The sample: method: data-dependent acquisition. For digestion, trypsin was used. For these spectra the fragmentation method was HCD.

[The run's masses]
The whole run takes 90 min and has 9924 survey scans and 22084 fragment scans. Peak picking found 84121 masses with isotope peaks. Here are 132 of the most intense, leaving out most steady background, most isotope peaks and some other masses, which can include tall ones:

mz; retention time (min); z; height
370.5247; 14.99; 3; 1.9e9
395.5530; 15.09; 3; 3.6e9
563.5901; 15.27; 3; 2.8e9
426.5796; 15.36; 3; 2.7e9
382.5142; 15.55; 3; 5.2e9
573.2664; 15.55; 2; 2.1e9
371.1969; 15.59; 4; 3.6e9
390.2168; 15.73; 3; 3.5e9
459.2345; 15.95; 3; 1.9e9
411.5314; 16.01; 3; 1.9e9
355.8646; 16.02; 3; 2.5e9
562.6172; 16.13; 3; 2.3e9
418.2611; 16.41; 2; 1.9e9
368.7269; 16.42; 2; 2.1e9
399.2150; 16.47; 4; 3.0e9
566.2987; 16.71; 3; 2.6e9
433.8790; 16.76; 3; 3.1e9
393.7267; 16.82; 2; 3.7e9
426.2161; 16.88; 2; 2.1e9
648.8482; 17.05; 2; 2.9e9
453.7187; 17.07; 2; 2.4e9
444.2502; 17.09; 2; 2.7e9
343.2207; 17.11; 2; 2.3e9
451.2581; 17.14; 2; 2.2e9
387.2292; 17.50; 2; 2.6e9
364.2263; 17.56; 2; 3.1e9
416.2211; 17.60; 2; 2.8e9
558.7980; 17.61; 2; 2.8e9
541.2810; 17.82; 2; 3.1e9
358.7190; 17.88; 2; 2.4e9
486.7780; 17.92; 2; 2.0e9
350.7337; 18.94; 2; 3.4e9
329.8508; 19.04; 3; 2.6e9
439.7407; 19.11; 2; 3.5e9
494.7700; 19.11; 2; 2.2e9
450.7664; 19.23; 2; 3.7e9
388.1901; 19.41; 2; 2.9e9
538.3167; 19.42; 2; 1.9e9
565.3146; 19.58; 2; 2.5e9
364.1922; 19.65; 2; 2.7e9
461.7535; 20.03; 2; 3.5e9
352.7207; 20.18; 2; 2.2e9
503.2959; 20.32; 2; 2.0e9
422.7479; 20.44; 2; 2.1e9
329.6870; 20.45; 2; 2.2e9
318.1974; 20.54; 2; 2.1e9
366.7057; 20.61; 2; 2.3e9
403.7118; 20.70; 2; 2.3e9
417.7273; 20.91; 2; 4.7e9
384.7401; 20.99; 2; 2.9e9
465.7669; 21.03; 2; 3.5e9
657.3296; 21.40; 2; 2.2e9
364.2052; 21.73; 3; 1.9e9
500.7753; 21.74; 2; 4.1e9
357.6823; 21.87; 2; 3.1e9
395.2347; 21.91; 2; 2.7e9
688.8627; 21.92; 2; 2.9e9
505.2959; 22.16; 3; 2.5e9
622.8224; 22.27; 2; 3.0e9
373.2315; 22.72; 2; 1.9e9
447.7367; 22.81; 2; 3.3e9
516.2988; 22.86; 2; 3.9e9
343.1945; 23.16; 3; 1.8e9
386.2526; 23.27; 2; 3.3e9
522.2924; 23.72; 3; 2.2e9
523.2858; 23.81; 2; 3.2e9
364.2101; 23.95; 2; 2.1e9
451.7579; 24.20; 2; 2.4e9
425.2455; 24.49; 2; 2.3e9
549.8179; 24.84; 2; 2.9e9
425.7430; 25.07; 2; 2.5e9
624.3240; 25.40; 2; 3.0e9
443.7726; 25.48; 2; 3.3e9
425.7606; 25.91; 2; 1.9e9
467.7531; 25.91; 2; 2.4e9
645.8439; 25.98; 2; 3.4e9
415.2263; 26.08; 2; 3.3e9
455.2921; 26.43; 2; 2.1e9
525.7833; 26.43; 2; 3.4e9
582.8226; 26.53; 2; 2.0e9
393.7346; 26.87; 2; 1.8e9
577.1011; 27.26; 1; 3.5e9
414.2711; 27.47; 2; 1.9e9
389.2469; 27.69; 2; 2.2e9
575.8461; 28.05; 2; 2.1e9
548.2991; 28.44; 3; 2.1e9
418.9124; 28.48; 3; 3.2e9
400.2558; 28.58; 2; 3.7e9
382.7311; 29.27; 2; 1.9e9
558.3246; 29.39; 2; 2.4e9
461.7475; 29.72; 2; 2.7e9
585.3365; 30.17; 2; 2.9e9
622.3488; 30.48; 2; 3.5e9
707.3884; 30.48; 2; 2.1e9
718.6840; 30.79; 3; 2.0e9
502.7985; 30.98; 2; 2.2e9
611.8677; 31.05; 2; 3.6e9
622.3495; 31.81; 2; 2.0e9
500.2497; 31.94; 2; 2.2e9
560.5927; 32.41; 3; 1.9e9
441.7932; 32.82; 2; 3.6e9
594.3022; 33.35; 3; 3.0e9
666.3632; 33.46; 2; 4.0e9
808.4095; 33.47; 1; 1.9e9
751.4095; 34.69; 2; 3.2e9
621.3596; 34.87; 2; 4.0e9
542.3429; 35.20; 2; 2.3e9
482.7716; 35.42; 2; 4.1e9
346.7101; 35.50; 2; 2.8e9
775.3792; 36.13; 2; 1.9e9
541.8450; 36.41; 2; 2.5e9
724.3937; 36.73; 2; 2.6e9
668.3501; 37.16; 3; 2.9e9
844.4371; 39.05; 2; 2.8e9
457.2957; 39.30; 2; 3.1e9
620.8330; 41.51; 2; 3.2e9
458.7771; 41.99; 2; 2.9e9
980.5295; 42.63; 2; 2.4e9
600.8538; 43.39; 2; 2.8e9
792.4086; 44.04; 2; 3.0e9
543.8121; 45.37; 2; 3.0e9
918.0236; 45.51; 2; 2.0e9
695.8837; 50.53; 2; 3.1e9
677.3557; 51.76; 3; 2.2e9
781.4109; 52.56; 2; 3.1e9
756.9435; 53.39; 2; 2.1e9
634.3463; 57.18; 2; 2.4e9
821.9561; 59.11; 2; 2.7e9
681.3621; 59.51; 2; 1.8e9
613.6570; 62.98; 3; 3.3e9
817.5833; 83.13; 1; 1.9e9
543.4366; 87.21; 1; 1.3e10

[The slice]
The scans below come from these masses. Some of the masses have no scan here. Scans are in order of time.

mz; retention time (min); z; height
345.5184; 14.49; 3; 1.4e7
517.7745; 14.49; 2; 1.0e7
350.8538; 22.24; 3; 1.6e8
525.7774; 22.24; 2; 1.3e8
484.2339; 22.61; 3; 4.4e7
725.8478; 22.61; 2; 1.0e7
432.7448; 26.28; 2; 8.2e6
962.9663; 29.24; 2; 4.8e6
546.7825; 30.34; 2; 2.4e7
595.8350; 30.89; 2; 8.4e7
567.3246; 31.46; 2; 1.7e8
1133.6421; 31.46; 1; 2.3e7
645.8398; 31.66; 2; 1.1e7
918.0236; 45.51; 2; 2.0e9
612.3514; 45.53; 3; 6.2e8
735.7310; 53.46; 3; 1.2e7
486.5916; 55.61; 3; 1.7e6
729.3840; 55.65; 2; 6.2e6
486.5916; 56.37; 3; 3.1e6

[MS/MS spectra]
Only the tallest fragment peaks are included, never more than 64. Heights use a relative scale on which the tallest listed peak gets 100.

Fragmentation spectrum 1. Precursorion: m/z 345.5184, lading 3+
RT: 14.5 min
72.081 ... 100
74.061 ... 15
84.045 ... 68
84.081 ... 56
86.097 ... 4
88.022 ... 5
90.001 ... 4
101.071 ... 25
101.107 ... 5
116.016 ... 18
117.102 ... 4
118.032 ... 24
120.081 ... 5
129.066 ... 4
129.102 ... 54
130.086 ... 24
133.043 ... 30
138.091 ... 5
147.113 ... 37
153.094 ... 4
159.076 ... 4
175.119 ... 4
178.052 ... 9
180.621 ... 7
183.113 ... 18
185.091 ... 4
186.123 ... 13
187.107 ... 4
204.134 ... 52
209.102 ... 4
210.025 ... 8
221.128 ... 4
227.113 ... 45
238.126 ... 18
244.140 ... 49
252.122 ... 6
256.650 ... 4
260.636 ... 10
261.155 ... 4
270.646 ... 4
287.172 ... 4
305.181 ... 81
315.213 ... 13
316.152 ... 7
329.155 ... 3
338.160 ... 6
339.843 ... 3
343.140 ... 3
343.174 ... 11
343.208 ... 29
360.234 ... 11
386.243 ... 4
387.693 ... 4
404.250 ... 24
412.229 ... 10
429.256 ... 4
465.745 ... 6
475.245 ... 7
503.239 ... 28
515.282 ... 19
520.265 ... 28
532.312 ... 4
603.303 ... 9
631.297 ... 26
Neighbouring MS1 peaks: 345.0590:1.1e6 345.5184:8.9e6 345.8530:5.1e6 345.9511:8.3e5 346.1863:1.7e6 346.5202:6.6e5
First choice: SRVC[Carbamidomethyl]QVTGK
Chance of being right: 99%
Peak identities:
147.113 → y1
74.061 → y1 2+
204.134 → y2
305.181 → y3
153.094 → y3 2+
404.250 → y4
532.312 → y5
244.140 → b2
343.208 → b3
503.239 → b4
252.122 → b4 2+
631.297 → b5
316.152 → b5 2+
129.102 → y1-H2O
130.086 → y1-NH3
186.123 → y2-H2O
187.107 → y2-NH3
287.172 → y3-H2O
386.243 → y4-H2O
515.282 → y5-NH3
338.160 → y6-NH3 2+
387.693 → y7-NH3 2+
465.745 → y8-NH3 2+
227.113 → b2-NH3
315.213 → a3
475.245 → a4
603.303 → a5
339.843 → precursor-NH3 3+
159.076 → int TG
72.081 → Imm-V
84.045 → Imm-Q-NH3
84.081 → Imm-K-NH3
101.071 → Imm-Q
101.107 → Imm-K
133.043 → Imm-C(cam)

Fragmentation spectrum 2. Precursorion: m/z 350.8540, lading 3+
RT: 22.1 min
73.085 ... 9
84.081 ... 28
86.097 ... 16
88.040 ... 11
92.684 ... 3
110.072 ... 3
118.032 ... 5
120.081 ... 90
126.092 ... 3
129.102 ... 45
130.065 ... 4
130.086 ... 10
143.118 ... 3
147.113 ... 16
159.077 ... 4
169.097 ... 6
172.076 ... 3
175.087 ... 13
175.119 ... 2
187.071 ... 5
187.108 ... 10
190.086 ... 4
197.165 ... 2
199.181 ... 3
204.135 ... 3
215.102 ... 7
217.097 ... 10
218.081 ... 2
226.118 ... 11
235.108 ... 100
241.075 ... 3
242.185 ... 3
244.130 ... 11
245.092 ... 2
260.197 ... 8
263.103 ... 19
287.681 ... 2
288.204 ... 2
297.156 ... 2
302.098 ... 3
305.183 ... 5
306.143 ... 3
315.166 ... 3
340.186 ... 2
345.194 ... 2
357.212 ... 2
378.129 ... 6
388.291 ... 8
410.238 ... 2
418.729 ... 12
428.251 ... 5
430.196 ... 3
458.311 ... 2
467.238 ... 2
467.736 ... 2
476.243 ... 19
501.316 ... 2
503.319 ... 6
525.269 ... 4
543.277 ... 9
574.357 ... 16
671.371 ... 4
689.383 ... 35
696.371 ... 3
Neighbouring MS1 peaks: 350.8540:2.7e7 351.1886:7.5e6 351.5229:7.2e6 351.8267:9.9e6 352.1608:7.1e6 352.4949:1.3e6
First choice: VDFDADKLK
Chance of being right: 99%
Peak identities:
147.113 → y1
260.197 → y2
388.291 → y3
503.319 → y4
574.357 → y5
287.681 → y5 2+
689.383 → y6
345.194 → y6 2+
418.729 → y7 2+
476.243 → y8 2+
215.102 → b2
129.102 → y1-H2O
130.086 → y1-NH3
242.185 → y2-H2O
671.371 → y6-H2O
467.238 → y8-H2O 2+
187.108 → a2
159.077 → int DA-CO
187.071 → int DA
235.108 → int DF-CO
244.130 → int DK
263.103 → int DF
302.098 → int DAD
315.166 → int ADK
357.212 → int DKL
378.129 → int DFD
428.251 → int ADKL
430.196 → int DADK
84.081 → Imm-K-NH3
86.097 → Imm-L/I
88.040 → Imm-D
120.081 → Imm-F
467.736 → y8-H2O 2+ isotope

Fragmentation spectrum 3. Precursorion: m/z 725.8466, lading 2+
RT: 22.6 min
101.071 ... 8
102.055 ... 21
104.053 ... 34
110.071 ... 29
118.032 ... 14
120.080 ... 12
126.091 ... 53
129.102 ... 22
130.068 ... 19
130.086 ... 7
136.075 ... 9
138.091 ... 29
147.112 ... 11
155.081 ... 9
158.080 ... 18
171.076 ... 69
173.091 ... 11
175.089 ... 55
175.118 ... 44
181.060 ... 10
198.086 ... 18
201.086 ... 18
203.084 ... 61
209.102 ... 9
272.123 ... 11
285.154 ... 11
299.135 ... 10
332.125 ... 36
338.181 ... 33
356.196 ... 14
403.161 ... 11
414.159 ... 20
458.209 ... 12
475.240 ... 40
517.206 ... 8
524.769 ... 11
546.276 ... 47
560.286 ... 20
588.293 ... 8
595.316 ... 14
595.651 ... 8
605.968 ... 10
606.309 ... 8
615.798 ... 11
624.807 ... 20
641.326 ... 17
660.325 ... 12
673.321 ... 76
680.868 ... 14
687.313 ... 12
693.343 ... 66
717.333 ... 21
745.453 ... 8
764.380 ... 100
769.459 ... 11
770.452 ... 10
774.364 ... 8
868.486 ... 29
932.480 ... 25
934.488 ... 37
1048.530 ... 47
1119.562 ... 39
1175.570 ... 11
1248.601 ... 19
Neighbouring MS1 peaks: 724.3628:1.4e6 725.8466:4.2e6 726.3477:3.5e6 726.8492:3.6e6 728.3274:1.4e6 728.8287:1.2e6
First choice: MAEANK[Acetyl]AFAHYR
Chance of being right: 90%
Peak identities:
175.118 → y1
338.181 → y2
475.240 → y3
546.276 → y4
693.343 → y5
764.380 → y6
934.488 → y7
1048.530 → y8
524.769 → y8 2+
1119.562 → y9
560.286 → y9 2+
1248.601 → y10
624.807 → y10 2+
660.325 → y11 2+
203.084 → b2
332.125 → b3
403.161 → b4
517.206 → b5
687.313 → b6
458.209 → y3-NH3
615.798 → y10-H2O 2+
175.089 → a2
717.333 → precursor-NH3 2+
173.091 → int AE-CO
201.086 → int AE
209.102 → int AH
272.123 → int AEA
285.154 → int NK[Acetyl]
102.055 → Imm-E
104.053 → Imm-M
110.071 → Imm-H
120.080 → Imm-F
126.091 → Imm-K(ac)-NH3
136.075 → Imm-Y

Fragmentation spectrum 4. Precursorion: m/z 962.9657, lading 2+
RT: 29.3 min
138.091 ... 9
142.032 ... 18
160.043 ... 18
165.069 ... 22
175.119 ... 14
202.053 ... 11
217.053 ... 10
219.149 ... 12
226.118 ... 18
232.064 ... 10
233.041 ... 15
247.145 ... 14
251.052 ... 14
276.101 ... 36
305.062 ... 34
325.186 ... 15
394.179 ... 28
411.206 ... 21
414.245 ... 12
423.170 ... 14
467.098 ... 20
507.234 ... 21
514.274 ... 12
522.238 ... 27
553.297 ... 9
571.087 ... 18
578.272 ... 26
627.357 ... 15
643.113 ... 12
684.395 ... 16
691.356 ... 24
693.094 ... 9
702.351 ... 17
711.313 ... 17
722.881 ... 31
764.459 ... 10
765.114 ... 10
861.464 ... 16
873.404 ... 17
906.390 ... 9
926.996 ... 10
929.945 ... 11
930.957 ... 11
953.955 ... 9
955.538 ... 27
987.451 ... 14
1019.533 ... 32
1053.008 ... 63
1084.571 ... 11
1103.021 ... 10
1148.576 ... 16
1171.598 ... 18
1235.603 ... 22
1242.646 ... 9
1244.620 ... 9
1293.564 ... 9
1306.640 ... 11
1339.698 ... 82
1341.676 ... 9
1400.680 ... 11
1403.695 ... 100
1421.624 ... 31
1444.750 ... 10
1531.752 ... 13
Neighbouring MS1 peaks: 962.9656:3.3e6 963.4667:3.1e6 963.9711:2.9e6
First choice: unidentified

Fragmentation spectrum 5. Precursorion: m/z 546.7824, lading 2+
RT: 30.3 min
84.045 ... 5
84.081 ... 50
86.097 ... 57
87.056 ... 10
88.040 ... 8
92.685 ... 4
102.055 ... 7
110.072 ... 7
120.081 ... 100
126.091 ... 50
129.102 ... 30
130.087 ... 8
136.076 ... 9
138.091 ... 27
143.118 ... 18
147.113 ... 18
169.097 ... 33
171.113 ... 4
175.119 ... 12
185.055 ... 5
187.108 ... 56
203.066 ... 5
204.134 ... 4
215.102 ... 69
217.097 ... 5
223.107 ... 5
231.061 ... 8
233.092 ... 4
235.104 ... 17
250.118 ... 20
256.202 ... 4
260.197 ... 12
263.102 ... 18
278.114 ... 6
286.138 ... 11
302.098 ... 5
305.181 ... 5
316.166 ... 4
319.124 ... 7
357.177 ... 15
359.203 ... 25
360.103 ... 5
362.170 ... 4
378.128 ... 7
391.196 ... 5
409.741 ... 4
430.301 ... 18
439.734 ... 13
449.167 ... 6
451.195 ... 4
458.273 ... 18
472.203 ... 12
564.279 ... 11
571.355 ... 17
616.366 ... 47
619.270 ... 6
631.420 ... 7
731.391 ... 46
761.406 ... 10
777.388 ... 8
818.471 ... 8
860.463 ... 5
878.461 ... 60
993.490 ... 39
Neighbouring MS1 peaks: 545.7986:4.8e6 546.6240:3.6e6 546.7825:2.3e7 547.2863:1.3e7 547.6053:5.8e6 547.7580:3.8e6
Compared with scan 2, the neutral mass is about 42.01 Da heavier. Recurring here: that scan's b2, y1 and y2. Moved by the same mass, divided by the ion's charge: scan 2's y3 to 430.301, y5 to 616.366, y6 to 731.391, y7 2+ to 439.734.
First choice: VDFDADK[Acetyl]LK
Chance of being right: 90%
Peak identities:
147.113 → y1
260.197 → y2
430.301 → y3
616.366 → y5
731.391 → y6
878.461 → y7
439.734 → y7 2+
993.490 → y8
215.102 → b2
362.170 → b3
129.102 → y1-H2O
130.087 → y1-NH3
187.108 → a2
263.102 → int DF
286.138 → int DK[Acetyl]
302.098 → int DAD
357.177 → int ADK[Acetyl]
378.128 → int DFD
449.167 → int DFDA
472.203 → int DADK[Acetyl]
84.081 → Imm-K-NH3
86.097 → Imm-L/I
88.040 → Imm-D
120.081 → Imm-F
126.091 → Imm-K(ac)-NH3
143.118 → Imm-K(ac)

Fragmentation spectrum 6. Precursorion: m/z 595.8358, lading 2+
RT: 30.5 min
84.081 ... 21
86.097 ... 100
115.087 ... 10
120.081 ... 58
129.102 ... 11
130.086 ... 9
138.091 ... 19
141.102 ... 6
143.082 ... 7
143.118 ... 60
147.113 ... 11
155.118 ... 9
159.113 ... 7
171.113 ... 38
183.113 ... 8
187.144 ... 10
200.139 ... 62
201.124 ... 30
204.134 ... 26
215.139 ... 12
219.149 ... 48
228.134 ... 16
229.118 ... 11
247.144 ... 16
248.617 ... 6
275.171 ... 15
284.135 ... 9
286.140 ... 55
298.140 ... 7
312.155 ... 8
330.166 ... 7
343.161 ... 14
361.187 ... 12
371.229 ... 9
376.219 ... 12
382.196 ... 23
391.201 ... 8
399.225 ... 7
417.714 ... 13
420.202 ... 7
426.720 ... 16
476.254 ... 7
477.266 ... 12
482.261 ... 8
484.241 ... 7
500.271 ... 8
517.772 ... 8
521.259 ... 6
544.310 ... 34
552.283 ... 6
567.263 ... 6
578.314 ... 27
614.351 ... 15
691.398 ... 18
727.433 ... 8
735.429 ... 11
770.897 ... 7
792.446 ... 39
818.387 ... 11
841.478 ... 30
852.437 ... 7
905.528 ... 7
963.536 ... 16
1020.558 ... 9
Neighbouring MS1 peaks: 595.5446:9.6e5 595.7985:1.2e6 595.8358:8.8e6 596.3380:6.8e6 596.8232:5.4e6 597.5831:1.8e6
First choice: no peptide assigned

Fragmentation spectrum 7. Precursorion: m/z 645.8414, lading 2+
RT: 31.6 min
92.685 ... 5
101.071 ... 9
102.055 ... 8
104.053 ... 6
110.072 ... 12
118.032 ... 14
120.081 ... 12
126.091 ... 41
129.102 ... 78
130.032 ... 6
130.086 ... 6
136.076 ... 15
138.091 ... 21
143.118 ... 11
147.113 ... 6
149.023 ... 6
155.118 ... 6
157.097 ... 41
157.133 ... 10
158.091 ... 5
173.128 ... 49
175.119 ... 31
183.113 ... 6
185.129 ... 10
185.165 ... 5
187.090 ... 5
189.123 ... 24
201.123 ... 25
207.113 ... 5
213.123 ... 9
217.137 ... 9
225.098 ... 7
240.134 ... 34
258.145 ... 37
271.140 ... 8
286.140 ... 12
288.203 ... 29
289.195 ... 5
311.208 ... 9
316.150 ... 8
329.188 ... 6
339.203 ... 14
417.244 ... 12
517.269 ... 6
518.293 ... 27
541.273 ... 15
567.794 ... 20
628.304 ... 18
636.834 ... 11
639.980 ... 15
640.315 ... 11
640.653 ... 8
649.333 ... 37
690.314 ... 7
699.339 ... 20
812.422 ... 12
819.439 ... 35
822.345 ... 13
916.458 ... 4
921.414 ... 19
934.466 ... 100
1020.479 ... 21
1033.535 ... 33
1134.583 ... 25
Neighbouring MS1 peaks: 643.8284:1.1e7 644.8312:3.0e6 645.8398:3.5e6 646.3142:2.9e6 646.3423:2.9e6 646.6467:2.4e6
First choice: GVTVDK[Acetyl]MTELR
Chance of being right: 90%
Peak identities:
175.119 → y1
288.203 → y2
417.244 → y3
518.293 → y4
649.333 → y5
819.439 → y6
934.466 → y7
1033.535 → y8
517.269 → y8 2+
1134.583 → y9
567.794 → y9 2+
157.097 → b2
258.145 → b3
158.091 → y1-NH3
916.458 → y7-H2O
240.134 → b3-H2O
339.203 → b4-H2O
129.102 → a2
636.834 → precursor-H2O 2+
173.128 → int VT-CO
183.113 → int VT-H2O
201.123 → int VT
286.140 → int DK[Acetyl]
316.150 → int TVD
102.055 → Imm-E
104.053 → Imm-M
126.091 → Imm-K(ac)-NH3
143.118 → Imm-K(ac)

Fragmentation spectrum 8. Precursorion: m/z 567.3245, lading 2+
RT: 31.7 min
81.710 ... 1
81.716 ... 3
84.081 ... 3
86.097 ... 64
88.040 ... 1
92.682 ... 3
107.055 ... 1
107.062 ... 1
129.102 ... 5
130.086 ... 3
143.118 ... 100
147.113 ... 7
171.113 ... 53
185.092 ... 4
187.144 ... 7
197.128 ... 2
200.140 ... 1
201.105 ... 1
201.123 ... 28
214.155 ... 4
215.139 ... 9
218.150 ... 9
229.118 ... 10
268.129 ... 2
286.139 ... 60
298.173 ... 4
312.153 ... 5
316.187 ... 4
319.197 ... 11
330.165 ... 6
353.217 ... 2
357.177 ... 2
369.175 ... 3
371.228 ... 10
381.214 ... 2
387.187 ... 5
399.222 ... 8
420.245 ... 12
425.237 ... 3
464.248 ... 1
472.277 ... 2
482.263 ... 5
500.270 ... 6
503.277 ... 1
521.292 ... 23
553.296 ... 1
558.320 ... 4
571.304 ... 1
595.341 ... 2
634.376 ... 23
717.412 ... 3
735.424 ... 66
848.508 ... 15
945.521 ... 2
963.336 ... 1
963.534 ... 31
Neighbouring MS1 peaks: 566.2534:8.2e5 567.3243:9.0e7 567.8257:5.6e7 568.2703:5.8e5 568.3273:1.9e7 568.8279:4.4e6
First choice: GLDITITTTAK
Chance of being right: 99%
Peak identities:
147.113 → y1
218.150 → y2
319.197 → y3
420.245 → y4
521.292 → y5
634.376 → y6
735.424 → y7
848.508 → y8
963.534 → y9
171.113 → b2
286.139 → b3
399.222 → b4
500.270 → b5
129.102 → y1-H2O
130.086 → y1-NH3
200.140 → y2-H2O
201.123 → y2-NH3
503.277 → y5-H2O
717.412 → y7-H2O
945.521 → y9-H2O
268.129 → b3-H2O
381.214 → b4-H2O
595.341 → b6-H2O
143.118 → a2
371.228 → a4
472.277 → a5
558.320 → precursor-H2O 2+
187.144 → int IT-CO
197.128 → int IT-H2O
215.139 → int IT
229.118 → int LD
298.173 → int TIT-H2O
312.153 → int DIT-H2O
316.187 → int TIT
330.165 → int DIT
84.081 → Imm-K-NH3
86.097 → Imm-L/I
88.040 → Imm-D

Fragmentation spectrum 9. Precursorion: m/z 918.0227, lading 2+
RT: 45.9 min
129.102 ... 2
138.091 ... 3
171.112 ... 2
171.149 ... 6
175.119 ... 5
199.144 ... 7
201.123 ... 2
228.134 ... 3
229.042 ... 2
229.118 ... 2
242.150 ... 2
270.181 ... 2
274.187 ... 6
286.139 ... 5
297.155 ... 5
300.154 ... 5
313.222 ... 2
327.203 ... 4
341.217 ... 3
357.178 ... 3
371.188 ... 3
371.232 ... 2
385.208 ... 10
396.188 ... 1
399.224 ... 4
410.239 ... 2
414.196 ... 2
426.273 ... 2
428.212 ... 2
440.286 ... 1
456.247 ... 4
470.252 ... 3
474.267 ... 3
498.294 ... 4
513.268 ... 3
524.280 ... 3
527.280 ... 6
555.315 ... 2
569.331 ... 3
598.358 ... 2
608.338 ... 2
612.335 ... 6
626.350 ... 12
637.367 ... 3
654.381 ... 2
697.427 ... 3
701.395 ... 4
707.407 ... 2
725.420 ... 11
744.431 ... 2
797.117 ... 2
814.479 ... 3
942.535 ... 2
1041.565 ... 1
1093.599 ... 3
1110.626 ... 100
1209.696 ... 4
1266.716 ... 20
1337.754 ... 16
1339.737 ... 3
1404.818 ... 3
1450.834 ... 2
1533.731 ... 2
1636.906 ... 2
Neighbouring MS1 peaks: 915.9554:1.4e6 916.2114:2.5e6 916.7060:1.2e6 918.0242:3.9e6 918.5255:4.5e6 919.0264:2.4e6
First choice: VVADIAGVPAQINIAEVR
Chance of being right: 99%
Peak identities:
175.119 → y1
274.187 → y2
474.267 → y4
701.395 → y6
814.479 → y7
942.535 → y8
1110.626 → y10
1209.696 → y11
1266.716 → y12
1337.754 → y13
1450.834 → y14
1636.906 → y16
199.144 → b2
270.181 → b3
385.208 → b4
498.294 → b5
569.331 → b6
626.350 → b7
725.420 → b8
1093.599 → y10-NH3
608.338 → b7-H2O
707.407 → b8-H2O
171.149 → a2
598.358 → a7
697.427 → a8
171.112 → int VA
201.123 → int DI-CO
228.134 → int IN
229.118 → int DI
242.150 → int QI
286.139 → int VAD
297.155 → int PAQ
300.154 → int ADI
341.217 → int INI
357.178 → int DIAG
399.224 → int VADI
410.239 → int PAQI
428.212 → int NIAE
524.280 → int PAQIN
637.367 → int PAQINI

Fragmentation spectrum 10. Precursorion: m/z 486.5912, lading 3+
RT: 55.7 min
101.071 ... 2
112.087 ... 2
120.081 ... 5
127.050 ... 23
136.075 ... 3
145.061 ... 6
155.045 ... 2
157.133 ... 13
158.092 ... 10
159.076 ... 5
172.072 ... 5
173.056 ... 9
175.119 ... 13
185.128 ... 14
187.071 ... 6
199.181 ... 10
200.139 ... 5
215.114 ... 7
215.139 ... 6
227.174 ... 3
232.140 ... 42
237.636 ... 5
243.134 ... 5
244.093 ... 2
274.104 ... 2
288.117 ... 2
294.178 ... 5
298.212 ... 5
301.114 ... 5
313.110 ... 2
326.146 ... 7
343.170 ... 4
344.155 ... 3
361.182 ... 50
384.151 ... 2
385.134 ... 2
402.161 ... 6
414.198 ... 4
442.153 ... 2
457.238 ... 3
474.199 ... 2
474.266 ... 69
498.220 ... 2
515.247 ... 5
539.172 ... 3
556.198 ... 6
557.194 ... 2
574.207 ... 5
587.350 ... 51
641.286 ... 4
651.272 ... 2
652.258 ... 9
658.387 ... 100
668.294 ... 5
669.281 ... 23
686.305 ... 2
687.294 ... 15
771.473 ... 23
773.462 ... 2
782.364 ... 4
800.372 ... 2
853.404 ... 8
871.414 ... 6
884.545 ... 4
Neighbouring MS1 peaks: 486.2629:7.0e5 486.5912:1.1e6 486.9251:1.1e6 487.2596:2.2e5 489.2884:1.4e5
First choice: GN[Deamidated]TGENLLALLEGR
Chance of being right: 90%
Next best: GNTGEN[Deamidated]LLALLEGR 5%
Peak identities (top candidate):
175.119 → y1
232.140 → y2
361.182 → y3
474.266 → y4
237.636 → y4 2+
587.350 → y5
294.178 → y5 2+
658.387 → y6
771.473 → y7
173.056 → b2
274.104 → b3
574.207 → b6
687.294 → b7
800.372 → b8
871.414 → b9
158.092 → y1-NH3
215.114 → y2-NH3
343.170 → y3-H2O
344.155 → y3-NH3
457.238 → y4-NH3
155.045 → b2-H2O
313.110 → b4-H2O
442.153 → b5-H2O
556.198 → b6-H2O
669.281 → b7-H2O
782.364 → b8-H2O
853.404 → b9-H2O
145.061 → a2
157.133 → int LA-CO
159.076 → int TG
185.128 → int LA
187.071 → int GE
199.181 → int LL-CO
215.139 → int LE-CO
227.174 → int LL
243.134 → int LE
244.093 → int EN
288.117 → int TGE
298.212 → int LLA
301.114 → int GEN
402.161 → int TGEN
414.198 → int GENL
112.087 → Imm-R-NH3

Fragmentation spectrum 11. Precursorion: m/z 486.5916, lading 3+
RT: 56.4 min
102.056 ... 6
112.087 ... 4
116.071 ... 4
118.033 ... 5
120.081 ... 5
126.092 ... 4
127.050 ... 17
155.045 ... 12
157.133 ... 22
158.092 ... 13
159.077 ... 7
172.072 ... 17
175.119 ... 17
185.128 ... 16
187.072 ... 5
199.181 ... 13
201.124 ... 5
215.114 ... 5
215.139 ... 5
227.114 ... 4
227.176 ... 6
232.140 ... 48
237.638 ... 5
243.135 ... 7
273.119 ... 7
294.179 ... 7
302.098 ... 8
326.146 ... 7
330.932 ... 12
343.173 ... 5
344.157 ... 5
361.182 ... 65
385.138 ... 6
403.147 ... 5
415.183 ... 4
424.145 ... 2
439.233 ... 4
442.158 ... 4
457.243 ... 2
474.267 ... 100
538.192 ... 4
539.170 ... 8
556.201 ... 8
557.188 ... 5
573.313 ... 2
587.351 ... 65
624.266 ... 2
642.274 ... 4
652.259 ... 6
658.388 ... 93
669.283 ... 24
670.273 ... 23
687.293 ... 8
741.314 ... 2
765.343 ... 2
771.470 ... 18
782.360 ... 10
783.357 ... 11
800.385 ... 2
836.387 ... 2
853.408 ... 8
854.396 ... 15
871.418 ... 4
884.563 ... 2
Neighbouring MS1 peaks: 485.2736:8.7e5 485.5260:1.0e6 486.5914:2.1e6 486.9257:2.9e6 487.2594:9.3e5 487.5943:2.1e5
The same precursor as scan 10. A modification may sit on another residue here, which would move the fragments between the two sites. Shared peaks include that scan's y2, y3, y4, y4 2+, y5, y5 2+, y6 and y7.
First choice: GNTGEN[Deamidated]LLALLEGR
Chance of being right: 80%
Peak identities:
175.119 → y1
232.140 → y2
361.182 → y3
474.267 → y4
237.638 → y4 2+
587.351 → y5
294.179 → y5 2+
658.388 → y6
771.470 → y7
884.563 → y8
172.072 → b2
273.119 → b3
687.293 → b7
800.385 → b8
871.418 → b9
158.092 → y1-NH3
215.114 → y2-NH3
343.173 → y3-H2O
344.157 → y3-NH3
457.243 → y4-NH3
155.045 → b2-NH3
442.158 → b5-NH3
556.201 → b6-H2O
557.188 → b6-NH3
669.283 → b7-H2O
670.273 → b7-NH3
782.360 → b8-H2O
783.357 → b8-NH3
853.408 → b9-H2O
854.396 → b9-NH3
157.133 → int LA-CO
159.077 → int TG
185.128 → int LA
187.072 → int GE
199.181 → int LL-CO
215.139 → int LE-CO
227.176 → int LL
243.135 → int LE
302.098 → int GEN[Deamidated]
403.147 → int TGEN[Deamidated]
415.183 → int GEN[Deamidated]L
102.056 → Imm-E
112.087 → Imm-R-NH3

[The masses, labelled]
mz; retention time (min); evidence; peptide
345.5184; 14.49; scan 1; SRVC[Carbamidomethyl]QVTGK
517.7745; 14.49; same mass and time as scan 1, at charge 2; SRVC[Carbamidomethyl]QVTGK
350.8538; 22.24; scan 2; VDFDADKLK
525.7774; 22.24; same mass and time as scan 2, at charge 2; VDFDADKLK
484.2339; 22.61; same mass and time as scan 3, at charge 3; MAEANK[Acetyl]AFAHYR
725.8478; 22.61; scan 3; MAEANK[Acetyl]AFAHYR
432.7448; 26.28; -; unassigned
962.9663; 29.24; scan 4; unassigned
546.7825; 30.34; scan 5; VDFDADK[Acetyl]LK
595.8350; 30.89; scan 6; unassigned
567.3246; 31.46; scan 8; GLDITITTTAK
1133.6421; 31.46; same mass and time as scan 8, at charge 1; GLDITITTTAK
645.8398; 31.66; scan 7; GVTVDK[Acetyl]MTELR
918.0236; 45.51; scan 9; VVADIAGVPAQINIAEVR
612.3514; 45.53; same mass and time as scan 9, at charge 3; VVADIAGVPAQINIAEVR
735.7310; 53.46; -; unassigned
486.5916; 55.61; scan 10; GN[Deamidated]TGENLLALLEGR (site uncertain)
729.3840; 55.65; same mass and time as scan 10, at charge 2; GN[Deamidated]TGENLLALLEGR (site uncertain)
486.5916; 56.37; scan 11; GNTGEN[Deamidated]LLALLEGR (uncertain)